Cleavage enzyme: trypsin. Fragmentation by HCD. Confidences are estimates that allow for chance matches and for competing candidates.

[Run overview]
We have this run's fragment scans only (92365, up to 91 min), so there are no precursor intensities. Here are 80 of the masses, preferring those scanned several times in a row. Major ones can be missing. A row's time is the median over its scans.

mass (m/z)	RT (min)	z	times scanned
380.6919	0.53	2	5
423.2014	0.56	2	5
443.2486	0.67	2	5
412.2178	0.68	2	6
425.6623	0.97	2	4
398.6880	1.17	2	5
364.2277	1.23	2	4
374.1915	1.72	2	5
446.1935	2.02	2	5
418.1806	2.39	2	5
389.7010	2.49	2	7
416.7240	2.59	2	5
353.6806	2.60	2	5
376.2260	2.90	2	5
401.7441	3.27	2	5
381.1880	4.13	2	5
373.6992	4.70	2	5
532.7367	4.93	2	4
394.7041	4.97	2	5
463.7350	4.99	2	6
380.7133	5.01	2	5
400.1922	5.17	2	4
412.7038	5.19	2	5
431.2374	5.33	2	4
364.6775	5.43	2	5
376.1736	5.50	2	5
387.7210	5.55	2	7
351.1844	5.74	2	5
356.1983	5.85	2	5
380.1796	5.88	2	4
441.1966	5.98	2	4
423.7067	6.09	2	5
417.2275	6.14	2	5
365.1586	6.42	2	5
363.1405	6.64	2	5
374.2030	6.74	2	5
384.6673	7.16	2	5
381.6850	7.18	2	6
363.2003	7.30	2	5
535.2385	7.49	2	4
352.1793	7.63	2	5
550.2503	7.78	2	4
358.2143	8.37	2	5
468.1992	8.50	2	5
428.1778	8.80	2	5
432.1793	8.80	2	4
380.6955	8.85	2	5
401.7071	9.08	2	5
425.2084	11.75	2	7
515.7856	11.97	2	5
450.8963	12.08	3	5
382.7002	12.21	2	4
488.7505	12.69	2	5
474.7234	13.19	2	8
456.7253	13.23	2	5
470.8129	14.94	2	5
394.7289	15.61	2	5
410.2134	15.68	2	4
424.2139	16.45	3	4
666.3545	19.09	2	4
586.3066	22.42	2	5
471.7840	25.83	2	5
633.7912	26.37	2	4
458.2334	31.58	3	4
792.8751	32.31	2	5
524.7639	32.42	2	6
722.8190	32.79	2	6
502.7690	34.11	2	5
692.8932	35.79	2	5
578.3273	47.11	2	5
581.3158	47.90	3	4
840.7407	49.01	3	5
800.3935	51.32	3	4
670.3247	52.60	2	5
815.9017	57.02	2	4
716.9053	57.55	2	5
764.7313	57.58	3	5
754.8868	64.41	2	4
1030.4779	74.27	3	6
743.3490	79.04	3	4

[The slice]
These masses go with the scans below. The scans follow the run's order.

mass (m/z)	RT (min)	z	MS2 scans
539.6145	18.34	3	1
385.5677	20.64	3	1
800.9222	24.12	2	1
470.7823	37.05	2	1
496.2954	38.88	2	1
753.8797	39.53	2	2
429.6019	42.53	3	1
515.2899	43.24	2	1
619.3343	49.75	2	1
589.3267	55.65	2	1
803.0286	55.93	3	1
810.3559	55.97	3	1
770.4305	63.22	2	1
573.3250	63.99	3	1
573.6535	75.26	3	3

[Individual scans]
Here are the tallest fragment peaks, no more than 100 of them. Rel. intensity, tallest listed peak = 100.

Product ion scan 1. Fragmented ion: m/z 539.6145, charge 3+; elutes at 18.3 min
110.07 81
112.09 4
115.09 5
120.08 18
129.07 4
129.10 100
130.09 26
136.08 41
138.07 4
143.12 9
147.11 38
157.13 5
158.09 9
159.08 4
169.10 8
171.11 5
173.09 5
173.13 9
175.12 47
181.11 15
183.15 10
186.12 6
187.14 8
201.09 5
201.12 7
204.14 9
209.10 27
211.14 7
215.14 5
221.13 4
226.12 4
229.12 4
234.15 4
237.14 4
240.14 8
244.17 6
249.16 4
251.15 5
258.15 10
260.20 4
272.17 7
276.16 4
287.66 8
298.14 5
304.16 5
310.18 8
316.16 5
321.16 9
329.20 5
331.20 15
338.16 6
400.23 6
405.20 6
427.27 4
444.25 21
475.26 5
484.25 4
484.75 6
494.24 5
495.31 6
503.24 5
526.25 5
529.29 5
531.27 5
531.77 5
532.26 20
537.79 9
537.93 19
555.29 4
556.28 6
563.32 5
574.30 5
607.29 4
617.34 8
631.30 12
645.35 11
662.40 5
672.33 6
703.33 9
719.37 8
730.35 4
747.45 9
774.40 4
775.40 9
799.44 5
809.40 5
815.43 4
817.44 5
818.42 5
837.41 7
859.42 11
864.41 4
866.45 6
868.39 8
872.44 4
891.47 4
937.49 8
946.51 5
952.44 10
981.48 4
Ranking:
  KQAVM(ox)AIGVDEQPSK, 0.99
Matched peaks: {"y1": 147.11, "y2": 234.15, "y3": 331.20, "y6": 703.33, "y8": 859.42, "b4": 427.27, "b5": 574.30, "b5^2+": 287.66, "b6": 645.35, "y1-18": 129.10, "y1-17": 130.09, "y4-18^2+": 221.13, "y13-17^2+": 672.33, "b2-17": 240.14, "b2-18^2+": 120.08}

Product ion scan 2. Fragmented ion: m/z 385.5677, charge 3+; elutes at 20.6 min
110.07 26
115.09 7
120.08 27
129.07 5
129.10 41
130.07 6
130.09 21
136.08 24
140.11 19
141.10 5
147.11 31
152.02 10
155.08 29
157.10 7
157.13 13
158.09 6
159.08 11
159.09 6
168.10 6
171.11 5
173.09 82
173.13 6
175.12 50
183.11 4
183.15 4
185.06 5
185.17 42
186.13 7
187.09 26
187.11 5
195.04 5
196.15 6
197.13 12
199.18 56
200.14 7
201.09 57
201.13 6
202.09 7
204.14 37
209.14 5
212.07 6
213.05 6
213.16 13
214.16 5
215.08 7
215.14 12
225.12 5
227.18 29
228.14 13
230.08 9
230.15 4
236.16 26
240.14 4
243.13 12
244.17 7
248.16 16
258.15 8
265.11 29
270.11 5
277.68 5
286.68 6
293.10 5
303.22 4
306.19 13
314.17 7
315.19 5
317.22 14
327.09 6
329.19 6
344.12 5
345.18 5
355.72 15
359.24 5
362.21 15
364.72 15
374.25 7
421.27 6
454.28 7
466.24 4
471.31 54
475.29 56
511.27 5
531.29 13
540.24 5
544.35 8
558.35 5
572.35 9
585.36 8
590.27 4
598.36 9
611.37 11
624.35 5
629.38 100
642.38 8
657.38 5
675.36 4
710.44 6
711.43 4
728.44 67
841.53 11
Ranking:
  AELLVGTPAKR, 0.99
Matched peaks: {"y1": 175.12, "y2": 303.22, "y3": 374.25, "y4": 471.31, "y4^2+": 236.16, "y5": 572.35, "y5^2+": 286.68, "y6": 629.38, "y6^2+": 315.19, "y7": 728.44, "y7^2+": 364.72, "y8": 841.53, "y8^2+": 421.27, "b2": 201.09, "b3": 314.17, "y1-17": 158.09, "y4-17": 454.28, "y5-18^2+": 277.68, "y6-18": 611.37, "y6-18^2+": 306.19, "y7-18": 710.44, "y7-18^2+": 355.72, "a2": 173.09, "internal VGT-18": 240.14, "internal VGT": 258.15}

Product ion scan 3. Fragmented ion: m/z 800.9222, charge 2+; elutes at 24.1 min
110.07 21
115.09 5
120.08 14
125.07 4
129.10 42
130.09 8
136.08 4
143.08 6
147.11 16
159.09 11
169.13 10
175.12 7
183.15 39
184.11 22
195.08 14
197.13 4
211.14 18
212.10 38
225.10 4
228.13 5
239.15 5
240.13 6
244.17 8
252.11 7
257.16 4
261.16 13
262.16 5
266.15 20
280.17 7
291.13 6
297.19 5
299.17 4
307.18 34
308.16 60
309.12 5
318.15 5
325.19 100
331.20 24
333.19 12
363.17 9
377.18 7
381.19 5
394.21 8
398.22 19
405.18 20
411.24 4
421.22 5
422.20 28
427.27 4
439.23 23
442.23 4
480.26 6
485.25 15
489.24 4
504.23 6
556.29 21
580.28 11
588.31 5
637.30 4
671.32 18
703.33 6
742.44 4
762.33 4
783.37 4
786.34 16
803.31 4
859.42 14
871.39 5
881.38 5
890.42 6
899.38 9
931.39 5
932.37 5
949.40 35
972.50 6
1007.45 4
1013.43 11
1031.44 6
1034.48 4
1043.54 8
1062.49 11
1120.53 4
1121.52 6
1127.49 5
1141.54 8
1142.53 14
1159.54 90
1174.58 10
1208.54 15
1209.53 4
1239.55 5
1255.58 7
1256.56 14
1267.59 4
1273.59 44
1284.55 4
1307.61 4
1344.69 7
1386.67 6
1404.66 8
Relative to scan 1, the neutral mass is about 15.99 Da lighter. Recurring here: that scan's b4, y1, y3, y6 and y8.
Ranking:
  KQAVMAIGVDEQPSK, 0.90
Matched peaks: {"y1": 147.11, "y3": 331.20, "y5": 588.31, "y6": 703.33, "y8": 859.42, "y9": 972.50, "y10": 1043.54, "y11": 1174.58, "y13": 1344.69, "b2": 257.16, "b4": 427.27, "b7": 742.44, "y1-18": 129.10, "y1-17": 130.09, "y4-17": 442.23, "b2-18": 239.15, "b2-17": 240.13}

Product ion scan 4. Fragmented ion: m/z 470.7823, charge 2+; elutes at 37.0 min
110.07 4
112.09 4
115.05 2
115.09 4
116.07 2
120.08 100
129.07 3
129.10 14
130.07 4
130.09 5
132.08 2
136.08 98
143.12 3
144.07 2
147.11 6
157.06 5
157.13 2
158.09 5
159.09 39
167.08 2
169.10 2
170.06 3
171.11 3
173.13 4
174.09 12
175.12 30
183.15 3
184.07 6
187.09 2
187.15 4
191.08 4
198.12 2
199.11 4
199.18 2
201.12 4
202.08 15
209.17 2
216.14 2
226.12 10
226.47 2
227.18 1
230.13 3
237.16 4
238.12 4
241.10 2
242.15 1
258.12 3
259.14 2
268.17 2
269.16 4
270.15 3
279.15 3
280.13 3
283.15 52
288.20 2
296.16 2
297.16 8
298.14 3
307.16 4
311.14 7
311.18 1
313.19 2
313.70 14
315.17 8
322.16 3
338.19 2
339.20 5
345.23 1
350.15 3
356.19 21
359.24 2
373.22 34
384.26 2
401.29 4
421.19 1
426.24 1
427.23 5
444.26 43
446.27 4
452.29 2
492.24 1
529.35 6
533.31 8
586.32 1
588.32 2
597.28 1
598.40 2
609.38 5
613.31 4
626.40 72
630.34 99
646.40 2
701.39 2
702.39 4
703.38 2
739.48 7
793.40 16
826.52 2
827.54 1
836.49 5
Ranking:
  NSLPQLLR, 0.99
Matched peaks: {"y1": 175.12, "y2": 288.20, "y3": 401.29, "y4": 529.35, "y5": 626.40, "y5^2+": 313.70, "y6": 739.48, "y7": 826.52, "b2": 202.08, "b3": 315.17, "y1-17": 158.09, "y3-17": 384.26, "y5-17": 609.38, "b2-18": 184.07, "b3-18": 297.16, "b3-17": 298.14, "a2": 174.09, "internal LPQ": 339.20, "internal LPQL": 452.29, "immonium R-17": 112.09}
Another precursor seems to contribute: FYWAPTR [z=2] - b2 311.14, y3 373.22, y4 444.26, y5 630.34, y6 793.40

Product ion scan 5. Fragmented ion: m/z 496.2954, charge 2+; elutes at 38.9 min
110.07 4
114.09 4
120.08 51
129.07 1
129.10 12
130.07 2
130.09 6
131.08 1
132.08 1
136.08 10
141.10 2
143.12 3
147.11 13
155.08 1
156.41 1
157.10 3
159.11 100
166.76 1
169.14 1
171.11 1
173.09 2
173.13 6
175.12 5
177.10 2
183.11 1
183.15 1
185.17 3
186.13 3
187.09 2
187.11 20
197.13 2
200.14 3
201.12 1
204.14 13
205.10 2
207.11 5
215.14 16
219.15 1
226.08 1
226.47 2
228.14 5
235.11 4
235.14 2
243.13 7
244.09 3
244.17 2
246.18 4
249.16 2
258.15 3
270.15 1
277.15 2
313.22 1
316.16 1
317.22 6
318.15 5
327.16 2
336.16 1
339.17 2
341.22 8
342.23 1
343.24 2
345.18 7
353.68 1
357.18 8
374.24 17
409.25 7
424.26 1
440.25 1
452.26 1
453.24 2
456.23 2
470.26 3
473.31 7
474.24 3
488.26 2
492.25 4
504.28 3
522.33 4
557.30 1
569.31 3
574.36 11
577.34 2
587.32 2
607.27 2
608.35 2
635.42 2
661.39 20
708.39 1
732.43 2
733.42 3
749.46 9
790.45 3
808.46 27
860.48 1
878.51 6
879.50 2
Ranking:
  IENLLYVK, 0.99
Matched peaks: {"y1": 147.11, "y2": 246.18, "y3": 409.25, "y4": 522.33, "y5": 635.42, "y6": 749.46, "y7": 878.51, "b2": 243.13, "b3": 357.18, "b4": 470.26, "y1-18": 129.10, "y1-17": 130.09, "y6-17": 732.43, "y7-18": 860.48, "b3-18": 339.17, "b4-18": 452.26, "b4-17": 453.24, "a2": 215.14, "immonium Y": 136.08}

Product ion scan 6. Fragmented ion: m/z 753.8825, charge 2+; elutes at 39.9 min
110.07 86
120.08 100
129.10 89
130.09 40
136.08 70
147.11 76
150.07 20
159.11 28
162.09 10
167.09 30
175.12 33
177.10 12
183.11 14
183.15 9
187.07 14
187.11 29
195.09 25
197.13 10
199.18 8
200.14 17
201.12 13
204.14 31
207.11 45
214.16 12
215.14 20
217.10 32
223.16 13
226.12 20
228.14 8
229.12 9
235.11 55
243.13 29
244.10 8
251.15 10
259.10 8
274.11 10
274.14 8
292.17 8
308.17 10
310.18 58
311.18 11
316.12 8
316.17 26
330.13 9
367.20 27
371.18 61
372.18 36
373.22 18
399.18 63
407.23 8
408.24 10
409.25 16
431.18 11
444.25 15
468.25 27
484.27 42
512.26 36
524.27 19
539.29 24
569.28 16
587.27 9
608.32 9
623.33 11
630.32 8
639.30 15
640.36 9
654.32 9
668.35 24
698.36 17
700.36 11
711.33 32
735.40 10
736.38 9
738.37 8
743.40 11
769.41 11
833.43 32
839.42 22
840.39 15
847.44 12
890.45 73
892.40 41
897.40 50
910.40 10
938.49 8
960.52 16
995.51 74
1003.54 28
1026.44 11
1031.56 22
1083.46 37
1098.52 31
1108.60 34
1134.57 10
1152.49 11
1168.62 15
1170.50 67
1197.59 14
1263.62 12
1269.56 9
Ranking:
  GFGHIGVTVDDVYK, 0.99
Matched peaks: {"y1": 147.11, "y2": 310.18, "y3": 409.25, "y4": 524.27, "y5": 639.30, "y6": 738.37, "y7": 839.42, "y8": 938.49, "y9": 995.51, "y10": 1108.60, "y11^2+": 623.33, "b4": 399.18, "b5": 512.26, "b7": 668.35, "b8": 769.41, "b11": 1098.52, "b12": 1197.59, "y1-18": 129.10, "y1-17": 130.09, "y2-18": 292.17, "a2": 177.10, "a4": 371.18, "a5": 484.27, "a7": 640.36, "internal GHI": 308.17, "internal VDD": 330.13, "internal TVDD": 431.18, "immonium H": 110.07, "immonium F": 120.08, "immonium Y": 136.08}
Another precursor seems to contribute: FSVSGEGEGDATYGK [z=2] - y2 204.14, b2 235.11, y3 367.20, y4 468.25, y5 539.29, y7 711.33, y9 897.40, y10 1026.44, y11 1083.46, y12 1170.50, y13 1269.56

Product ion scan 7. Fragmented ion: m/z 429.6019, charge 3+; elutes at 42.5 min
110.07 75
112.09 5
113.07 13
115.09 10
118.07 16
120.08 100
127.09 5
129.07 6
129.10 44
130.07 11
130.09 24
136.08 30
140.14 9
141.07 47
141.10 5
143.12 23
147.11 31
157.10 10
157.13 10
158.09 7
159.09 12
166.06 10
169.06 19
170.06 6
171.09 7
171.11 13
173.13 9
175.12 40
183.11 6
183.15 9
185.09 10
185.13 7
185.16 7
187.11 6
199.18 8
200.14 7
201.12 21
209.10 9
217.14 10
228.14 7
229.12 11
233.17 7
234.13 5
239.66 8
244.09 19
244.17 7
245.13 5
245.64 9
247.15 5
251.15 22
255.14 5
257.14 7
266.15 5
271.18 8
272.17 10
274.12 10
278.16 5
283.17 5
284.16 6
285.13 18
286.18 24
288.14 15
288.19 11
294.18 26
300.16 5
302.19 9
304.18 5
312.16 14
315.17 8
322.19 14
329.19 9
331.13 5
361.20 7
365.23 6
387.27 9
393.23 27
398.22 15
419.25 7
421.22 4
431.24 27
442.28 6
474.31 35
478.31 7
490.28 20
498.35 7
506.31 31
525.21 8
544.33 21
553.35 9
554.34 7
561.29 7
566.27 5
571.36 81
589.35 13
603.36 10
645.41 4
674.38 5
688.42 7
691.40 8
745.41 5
Ranking:
  IAHALPLPSVLR, 0.99
Matched peaks: {"y1": 175.12, "y3": 387.27, "y4": 474.31, "y5": 571.36, "y5^2+": 286.18, "b2": 185.13, "b3": 322.19, "b4": 393.23, "b5": 506.31, "b6": 603.36, "b6^2+": 302.19, "y1-17": 158.09, "y2-17": 271.18, "y5-18": 553.35, "y5-17": 554.34, "b3-18": 304.18, "a2": 157.13, "a4": 365.23, "a5": 478.31, "internal PSV-18": 266.15, "internal PSV": 284.16, "immonium H": 110.07, "immonium R-17": 112.09}

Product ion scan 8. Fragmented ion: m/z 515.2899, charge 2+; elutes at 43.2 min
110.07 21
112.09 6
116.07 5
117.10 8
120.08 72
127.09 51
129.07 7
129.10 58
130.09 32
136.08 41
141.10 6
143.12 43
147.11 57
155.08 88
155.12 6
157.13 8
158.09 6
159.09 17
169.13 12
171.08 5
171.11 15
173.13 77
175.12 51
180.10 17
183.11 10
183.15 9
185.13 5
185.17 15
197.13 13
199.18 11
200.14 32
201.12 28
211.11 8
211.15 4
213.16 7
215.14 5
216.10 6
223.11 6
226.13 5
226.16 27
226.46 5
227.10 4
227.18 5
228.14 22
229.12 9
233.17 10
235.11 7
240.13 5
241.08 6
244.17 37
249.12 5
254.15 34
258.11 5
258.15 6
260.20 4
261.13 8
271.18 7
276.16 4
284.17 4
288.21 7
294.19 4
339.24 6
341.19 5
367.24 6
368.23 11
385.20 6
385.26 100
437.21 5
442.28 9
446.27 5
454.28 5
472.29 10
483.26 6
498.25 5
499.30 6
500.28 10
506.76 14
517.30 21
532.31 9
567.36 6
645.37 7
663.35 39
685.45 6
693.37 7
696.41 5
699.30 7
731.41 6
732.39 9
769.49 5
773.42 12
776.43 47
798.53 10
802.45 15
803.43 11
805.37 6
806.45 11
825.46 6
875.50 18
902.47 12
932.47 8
Ranking:
  GPVIYDPLR, 0.99
Matched peaks: {"y1": 175.12, "y2": 288.21, "y3": 385.26, "y4": 500.28, "y5": 663.35, "y6": 776.43, "y7": 875.50, "b2": 155.08, "b3": 254.15, "y1-17": 158.09, "y2-17": 271.18, "y3-17": 368.23, "y4-17": 483.26, "a2": 127.09, "a3": 226.16, "immonium R-17": 112.09, "immonium Y": 136.08}

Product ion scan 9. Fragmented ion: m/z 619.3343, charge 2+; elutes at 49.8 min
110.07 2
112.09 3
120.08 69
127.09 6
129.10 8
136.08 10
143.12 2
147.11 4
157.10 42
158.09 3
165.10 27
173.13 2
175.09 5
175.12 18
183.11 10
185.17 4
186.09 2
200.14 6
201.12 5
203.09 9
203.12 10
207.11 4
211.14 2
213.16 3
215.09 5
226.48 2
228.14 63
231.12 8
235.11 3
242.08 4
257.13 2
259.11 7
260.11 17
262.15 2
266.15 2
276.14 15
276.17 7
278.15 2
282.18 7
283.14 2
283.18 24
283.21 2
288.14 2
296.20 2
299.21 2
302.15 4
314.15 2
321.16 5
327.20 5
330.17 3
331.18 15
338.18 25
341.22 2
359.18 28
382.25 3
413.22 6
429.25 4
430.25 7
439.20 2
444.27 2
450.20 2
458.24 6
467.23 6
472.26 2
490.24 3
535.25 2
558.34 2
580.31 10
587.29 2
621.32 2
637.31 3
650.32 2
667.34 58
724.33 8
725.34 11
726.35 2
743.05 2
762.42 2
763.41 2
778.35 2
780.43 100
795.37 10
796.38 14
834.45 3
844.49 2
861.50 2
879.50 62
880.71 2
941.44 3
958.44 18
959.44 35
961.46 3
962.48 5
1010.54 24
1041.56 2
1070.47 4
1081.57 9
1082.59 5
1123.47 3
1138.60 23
Ranking:
  VGAMVISLEYR, 0.99
Matched peaks: {"y1": 175.12, "y2": 338.18, "y3": 467.23, "y4": 580.31, "y5": 667.34, "y6": 780.43, "y7": 879.50, "y8": 1010.54, "y9": 1081.57, "y10": 1138.60, "b2": 157.10, "b3": 228.14, "b4": 359.18, "b5": 458.24, "y1-17": 158.09, "y2-17": 321.16, "y3-17": 450.20, "y5-17": 650.32, "y6-18": 762.42, "y6-17": 763.41, "a2": 129.10, "a3": 200.14, "a4": 331.18, "a5": 430.25, "internal IS-28": 173.13, "internal AM-28": 175.09, "internal IS-18": 183.11, "internal VI-28": 185.17, "internal IS": 201.12, "internal AM": 203.09, "internal MV-28": 203.12, "internal VI": 213.16, "internal MV": 231.12, "internal GAM": 260.11, "internal AMV": 302.15, "internal SLE": 330.17, "immonium R-17": 112.09, "immonium Y": 136.08}

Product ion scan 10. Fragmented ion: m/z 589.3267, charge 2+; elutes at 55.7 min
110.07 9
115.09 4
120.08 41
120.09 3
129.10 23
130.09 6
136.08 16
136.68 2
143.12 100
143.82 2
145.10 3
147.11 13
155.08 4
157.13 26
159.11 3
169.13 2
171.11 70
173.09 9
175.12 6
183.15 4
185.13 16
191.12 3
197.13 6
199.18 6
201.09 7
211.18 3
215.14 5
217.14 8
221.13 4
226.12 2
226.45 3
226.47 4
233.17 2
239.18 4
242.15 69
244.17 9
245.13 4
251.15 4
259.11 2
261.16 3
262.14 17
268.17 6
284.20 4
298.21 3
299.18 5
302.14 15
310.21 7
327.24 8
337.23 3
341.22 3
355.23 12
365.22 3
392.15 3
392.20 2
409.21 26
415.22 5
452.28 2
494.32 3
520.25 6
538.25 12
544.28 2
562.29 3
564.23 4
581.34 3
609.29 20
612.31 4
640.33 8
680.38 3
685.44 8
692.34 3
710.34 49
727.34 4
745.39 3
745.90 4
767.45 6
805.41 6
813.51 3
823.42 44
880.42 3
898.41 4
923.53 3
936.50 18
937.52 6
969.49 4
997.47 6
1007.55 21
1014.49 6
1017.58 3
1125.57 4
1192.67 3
Ranking:
  GIALLTAEFDK, 0.99
Matched peaks: {"y1": 147.11, "y2": 262.14, "y3": 409.21, "y4": 538.25, "y5": 609.29, "y6": 710.34, "y7": 823.42, "y8": 936.50, "y9": 1007.55, "b2": 171.11, "b3": 242.15, "b4": 355.23, "y1-18": 129.10, "y1-17": 130.09, "y4-18": 520.25, "y7-18": 805.41, "b4-18": 337.23, "a2": 143.12, "a4": 327.24, "internal TA-28": 145.10, "internal TA-18": 155.08, "internal IA-28": 157.13, "internal TA": 173.09, "internal IA": 185.13, "internal LT-18": 197.13, "internal AE": 201.09, "internal LT": 215.14, "internal IAL": 298.21, "internal TAE": 302.14, "internal EFD": 392.15, "internal LTAE": 415.22, "immonium F": 120.08}
Another precursor seems to contribute: AARPVDNGDTKPGPIPFFAAGVSSVIHPK [z=5] - y2 244.17, b3 299.18, y7 767.45, y9 923.53, b10 997.47, b11 1125.57

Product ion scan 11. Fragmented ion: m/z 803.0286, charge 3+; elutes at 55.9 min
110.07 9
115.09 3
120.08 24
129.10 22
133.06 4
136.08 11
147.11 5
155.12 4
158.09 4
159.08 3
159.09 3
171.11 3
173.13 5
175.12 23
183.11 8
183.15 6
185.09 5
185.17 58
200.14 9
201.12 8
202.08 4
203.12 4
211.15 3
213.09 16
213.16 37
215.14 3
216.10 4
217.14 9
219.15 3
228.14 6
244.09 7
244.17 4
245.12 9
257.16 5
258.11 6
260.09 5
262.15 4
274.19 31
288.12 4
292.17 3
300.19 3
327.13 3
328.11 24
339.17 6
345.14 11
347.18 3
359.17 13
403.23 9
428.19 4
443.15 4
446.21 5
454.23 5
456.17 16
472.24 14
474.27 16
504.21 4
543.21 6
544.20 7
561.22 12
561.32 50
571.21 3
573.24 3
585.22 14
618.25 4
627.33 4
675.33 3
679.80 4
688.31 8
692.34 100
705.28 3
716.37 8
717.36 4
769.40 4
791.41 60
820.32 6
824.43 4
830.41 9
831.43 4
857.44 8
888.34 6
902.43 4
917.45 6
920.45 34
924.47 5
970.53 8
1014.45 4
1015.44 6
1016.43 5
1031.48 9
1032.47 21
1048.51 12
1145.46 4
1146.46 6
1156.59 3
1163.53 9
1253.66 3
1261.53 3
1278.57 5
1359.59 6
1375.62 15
Ranking:
  VISGDPFNSDPDDQEVMSAEVR, 0.99
Matched peaks: {"y1": 175.12, "y2": 274.19, "y3": 403.23, "y4": 474.27, "y6": 692.34, "y7": 791.41, "y8": 920.45, "y9": 1048.51, "y10": 1163.53, "y11": 1278.57, "y12": 1375.62, "y12^2+": 688.31, "b2": 213.16, "b3": 300.19, "b5": 472.24, "b7": 716.37, "b8": 830.41, "b9": 917.45, "b10": 1032.47, "b13": 1359.59, "y1-17": 158.09, "y2-17": 257.16, "y9-17": 1031.48, "y11-17": 1261.53, "y12-17^2+": 679.80, "b5-18": 454.23, "b10-18": 1014.45, "b10-17": 1015.44, "a2": 185.17, "internal SA": 159.08, "internal IS-28": 173.13, "internal IS-18": 183.11, "internal DP-28": 185.09, "internal IS": 201.12, "internal NS": 202.08, "internal DP": 213.09, "internal DQ-28": 216.10, "internal DQ": 244.09, "internal QE": 258.11, "internal SGD": 260.09, "internal SAE": 288.12, "internal DPD": 328.11, "internal PFN": 359.17, "internal DPDD": 443.15, "internal PFNS": 446.21, "internal PDDQ": 456.17, "internal PDDQE": 585.22, "immonium F": 120.08}

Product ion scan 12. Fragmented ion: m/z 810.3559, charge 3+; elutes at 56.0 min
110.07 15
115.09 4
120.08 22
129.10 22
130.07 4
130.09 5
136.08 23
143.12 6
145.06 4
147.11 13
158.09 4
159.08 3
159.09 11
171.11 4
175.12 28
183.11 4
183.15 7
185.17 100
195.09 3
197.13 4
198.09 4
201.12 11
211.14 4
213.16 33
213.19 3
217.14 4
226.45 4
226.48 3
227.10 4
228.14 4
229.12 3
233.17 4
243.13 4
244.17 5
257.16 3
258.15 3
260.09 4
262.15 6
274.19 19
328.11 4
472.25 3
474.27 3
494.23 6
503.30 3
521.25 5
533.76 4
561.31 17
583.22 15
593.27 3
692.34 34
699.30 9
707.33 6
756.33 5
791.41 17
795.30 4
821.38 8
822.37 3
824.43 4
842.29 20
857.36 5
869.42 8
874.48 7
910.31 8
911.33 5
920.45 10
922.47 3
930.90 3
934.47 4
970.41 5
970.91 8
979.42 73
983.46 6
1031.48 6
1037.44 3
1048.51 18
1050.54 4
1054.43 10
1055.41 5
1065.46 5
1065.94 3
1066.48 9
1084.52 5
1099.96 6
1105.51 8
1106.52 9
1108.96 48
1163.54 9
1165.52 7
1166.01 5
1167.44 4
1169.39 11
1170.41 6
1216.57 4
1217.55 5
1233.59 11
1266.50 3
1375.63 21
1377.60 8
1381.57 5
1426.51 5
Compared with scan 11, the neutral mass is about 21.98 Da heavier. Shared peaks include that scan's y2, y4, y6, y7, y8, y9, y10 and y12. Moved by the same mass: that scan's b13 to 1381.57.
Ranking:
  VISGDPFNSDPDDQEVMSAEVR plus a sodium ion in place of a proton (+21.982 Da), site not determined, 0.90
Matched peaks: {"y1": 175.12, "y2": 274.19, "y4": 474.27, "y5": 561.31, "y6": 692.34, "y7": 791.41, "y8": 920.45, "y9": 1048.51, "y10": 1163.54, "y12": 1375.63, "y15^2+": 857.36, "y16^2+": 930.90, "y17^2+": 979.42, "y19^2+": 1065.46, "y20^2+": 1108.96, "b2": 213.16, "b5": 472.25, "b10": 1054.43, "b13": 1381.57, "y1-17": 158.09, "y2-17": 257.16, "y9-17": 1031.48, "y17-18^2+": 970.41, "y17-17^2+": 970.91, "y20-18^2+": 1099.96, "b10-17": 1037.44, "a2": 185.17, "internal SG": 145.06, "internal SA": 159.08, "internal IS-18": 183.11, "internal IS": 201.12, "internal EV": 229.12, "internal ISG": 258.15, "internal SGD": 260.09, "internal PDD": 328.11, "internal PFNSD(na)": 583.22, "immonium F": 120.08}

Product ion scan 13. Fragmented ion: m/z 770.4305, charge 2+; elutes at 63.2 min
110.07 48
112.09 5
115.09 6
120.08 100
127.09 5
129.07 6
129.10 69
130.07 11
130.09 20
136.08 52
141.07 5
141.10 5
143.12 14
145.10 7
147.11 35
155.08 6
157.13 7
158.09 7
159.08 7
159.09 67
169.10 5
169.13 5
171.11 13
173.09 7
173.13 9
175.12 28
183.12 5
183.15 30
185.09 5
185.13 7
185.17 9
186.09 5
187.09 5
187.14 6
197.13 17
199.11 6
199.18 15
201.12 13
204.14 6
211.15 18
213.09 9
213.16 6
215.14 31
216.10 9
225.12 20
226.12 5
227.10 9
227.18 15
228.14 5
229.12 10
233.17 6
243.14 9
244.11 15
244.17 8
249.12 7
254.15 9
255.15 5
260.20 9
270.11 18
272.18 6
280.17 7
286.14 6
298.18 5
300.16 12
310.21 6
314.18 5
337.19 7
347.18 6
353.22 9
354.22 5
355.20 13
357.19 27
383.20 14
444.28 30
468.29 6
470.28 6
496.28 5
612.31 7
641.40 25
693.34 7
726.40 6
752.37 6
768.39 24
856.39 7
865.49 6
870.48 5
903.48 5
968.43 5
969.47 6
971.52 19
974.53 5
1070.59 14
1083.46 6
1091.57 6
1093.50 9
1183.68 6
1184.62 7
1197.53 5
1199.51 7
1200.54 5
Ranking:
  LGWLVTNDPNGILK, 0.99
Matched peaks: {"y1": 147.11, "y2": 260.20, "y6": 641.40, "y8": 870.48, "y9": 971.52, "y10": 1070.59, "y11": 1183.68, "b2": 171.11, "b3": 357.19, "b4": 470.28, "y1-18": 129.10, "y1-17": 130.09, "a2": 143.12, "immonium W": 159.09}

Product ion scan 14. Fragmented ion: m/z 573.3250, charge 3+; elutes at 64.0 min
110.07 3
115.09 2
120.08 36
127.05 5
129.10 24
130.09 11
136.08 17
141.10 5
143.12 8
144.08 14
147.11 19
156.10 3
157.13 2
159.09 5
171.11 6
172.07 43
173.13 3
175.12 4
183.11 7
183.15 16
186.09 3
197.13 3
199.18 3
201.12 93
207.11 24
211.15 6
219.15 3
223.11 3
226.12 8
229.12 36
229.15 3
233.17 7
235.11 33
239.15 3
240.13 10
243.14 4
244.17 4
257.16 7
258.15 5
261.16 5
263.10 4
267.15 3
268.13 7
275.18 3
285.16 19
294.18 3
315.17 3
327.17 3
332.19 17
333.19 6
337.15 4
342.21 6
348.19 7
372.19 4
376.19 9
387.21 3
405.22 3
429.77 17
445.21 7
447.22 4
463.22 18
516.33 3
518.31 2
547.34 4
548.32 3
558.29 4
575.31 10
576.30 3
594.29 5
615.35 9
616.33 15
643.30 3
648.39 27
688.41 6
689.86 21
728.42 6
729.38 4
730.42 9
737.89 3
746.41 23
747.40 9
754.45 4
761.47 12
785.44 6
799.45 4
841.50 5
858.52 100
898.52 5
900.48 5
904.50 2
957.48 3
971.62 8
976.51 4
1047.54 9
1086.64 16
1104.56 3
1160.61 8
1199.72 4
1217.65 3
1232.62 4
Ranking:
  NGISFIDIPITFRPK, 0.99
Matched peaks: {"y1": 147.11, "y2": 244.17, "y4": 547.34, "y5": 648.39, "y6": 761.47, "y7": 858.52, "y7^2+": 429.77, "y8": 971.62, "y9": 1086.64, "y10": 1199.72, "b2": 172.07, "b3": 285.16, "b4": 372.19, "y1-18": 129.10, "y1-17": 130.09, "y7-17": 841.50, "b3-18": 267.15, "b3-17": 268.13, "a2": 144.08, "a3": 257.16, "internal GIS-18": 240.13, "internal GIS": 258.15, "internal IDI": 342.21, "internal ISF": 348.19, "internal FID": 376.19, "internal TFR": 405.22, "internal SFID": 463.22, "internal ITFR": 518.31, "immonium F": 120.08}

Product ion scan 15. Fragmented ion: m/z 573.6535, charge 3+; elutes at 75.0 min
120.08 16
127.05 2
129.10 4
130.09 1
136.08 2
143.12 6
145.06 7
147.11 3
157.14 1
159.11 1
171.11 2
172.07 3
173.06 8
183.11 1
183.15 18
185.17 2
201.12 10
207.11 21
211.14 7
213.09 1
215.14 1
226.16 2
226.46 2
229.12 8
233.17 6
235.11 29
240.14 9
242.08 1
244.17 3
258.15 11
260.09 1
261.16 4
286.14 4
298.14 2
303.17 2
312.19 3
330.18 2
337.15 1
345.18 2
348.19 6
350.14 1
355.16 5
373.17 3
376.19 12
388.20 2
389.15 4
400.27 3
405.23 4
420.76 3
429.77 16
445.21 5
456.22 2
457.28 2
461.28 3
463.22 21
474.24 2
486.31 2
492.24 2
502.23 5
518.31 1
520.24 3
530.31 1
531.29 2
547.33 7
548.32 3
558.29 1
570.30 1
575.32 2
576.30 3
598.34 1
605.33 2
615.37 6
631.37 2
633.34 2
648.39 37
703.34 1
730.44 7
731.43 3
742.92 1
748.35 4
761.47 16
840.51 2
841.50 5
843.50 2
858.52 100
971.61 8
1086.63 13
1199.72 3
Compared with scan 14, this peptide measures about 0.99 Da heavier. The peaks in common include that scan's y4, y5, y6, y7, y7^2+, y8, y9 and y10. Shifted by that mass: scan 14's b2 to 173.06, b3 to 286.14, b4 to 373.17.
Ranking:
  N(deam)GISFIDIPITFRPK, 0.98
Matched peaks: {"y1": 147.11, "y2": 244.17, "y3": 400.27, "y4": 547.33, "y5": 648.39, "y6": 761.47, "y7": 858.52, "y7^2+": 429.77, "y8": 971.61, "y8^2+": 486.31, "y9": 1086.63, "y10": 1199.72, "b2": 173.06, "b3": 286.14, "b4": 373.17, "b5": 520.24, "b7": 748.35, "y1-18": 129.10, "y1-17": 130.09, "y2-18": 226.16, "y4-17": 530.31, "y5-17": 631.37, "y7-18": 840.51, "y7-17": 841.50, "y7-18^2+": 420.76, "b4-18": 355.16, "b5-18": 502.23, "a2": 145.06, "a3": 258.15, "a4": 345.18, "a5": 492.24, "internal GI-28": 143.12, "internal GI": 171.11, "internal IS-18": 183.11, "internal IP-28": 183.15, "internal IS": 201.12, "internal SF-28": 207.11, "internal IP": 211.14, "internal IT": 215.14, "internal ID": 229.12, "internal FI-28": 233.17, "internal SF": 235.11, "internal FI": 261.16, "internal PIT": 312.19, "internal ISF-18": 330.18, "internal ISF": 348.19, "internal FID": 376.19, "internal TFR": 405.23, "internal ISFI": 461.28, "internal SFID": 463.22, "internal PITFR": 615.37, "immonium F": 120.08}

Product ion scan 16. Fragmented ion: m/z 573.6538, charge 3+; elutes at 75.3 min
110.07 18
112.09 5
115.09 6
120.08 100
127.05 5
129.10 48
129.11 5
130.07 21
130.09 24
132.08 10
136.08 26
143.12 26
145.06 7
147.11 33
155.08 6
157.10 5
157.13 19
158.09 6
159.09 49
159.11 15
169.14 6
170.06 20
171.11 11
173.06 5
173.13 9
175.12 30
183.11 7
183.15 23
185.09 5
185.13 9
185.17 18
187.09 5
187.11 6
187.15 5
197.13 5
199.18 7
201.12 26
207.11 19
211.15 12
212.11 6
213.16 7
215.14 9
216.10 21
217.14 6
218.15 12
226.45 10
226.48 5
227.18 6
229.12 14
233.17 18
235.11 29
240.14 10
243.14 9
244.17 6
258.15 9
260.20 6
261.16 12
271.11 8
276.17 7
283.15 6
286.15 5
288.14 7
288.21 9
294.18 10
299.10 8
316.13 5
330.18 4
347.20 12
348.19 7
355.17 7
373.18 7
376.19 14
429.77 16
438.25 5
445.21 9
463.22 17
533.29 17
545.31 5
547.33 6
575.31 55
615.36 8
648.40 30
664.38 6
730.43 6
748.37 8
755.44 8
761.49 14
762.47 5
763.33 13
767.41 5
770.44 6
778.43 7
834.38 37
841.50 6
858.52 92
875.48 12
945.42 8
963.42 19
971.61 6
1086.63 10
The same precursor as scan 15 and at about the same time. Recurring here: that scan's y1, y2, y4, y6, y7, y7^2+, y8 and y9.
Ranking:
  N(deam)GISFIDIPITFRPK, 0.98
Matched peaks: {"y1": 147.11, "y2": 244.17, "y4": 547.33, "y6": 761.49, "y7": 858.52, "y7^2+": 429.77, "y8": 971.61, "y9": 1086.63, "b2": 173.06, "b3": 286.15, "b4": 373.18, "y1-18": 129.10, "y1-17": 130.09, "y7-17": 841.50, "b4-18": 355.17, "b14-17^2+": 778.43, "a2": 145.06, "a3": 258.15, "internal ISF": 348.19, "internal FID": 376.19, "internal SFID": 463.22, "immonium R-17": 112.09, "immonium F": 120.08, "immonium R": 129.11}

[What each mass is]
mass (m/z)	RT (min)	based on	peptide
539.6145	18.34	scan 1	KQAVM(ox)AIGVDEQPSK
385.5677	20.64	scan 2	AELLVGTPAKR
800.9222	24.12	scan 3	KQAVMAIGVDEQPSK
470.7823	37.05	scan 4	NSLPQLLR
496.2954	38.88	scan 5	IENLLYVK
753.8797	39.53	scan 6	GFGHIGVTVDDVYK
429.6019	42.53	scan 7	IAHALPLPSVLR
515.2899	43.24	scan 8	GPVIYDPLR
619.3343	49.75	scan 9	VGAMVISLEYR
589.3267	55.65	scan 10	GIALLTAEFDK
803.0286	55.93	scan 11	VISGDPFNSDPDDQEVMSAEVR
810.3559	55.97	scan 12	VISGDPFNSDPDDQEVMSAEVR, carrying a sodium ion in place of a proton (+21.982 Da) at an undetermined site
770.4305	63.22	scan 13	LGWLVTNDPNGILK
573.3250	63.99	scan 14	NGISFIDIPITFRPK
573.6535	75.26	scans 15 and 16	N(deam)GISFIDIPITFRPK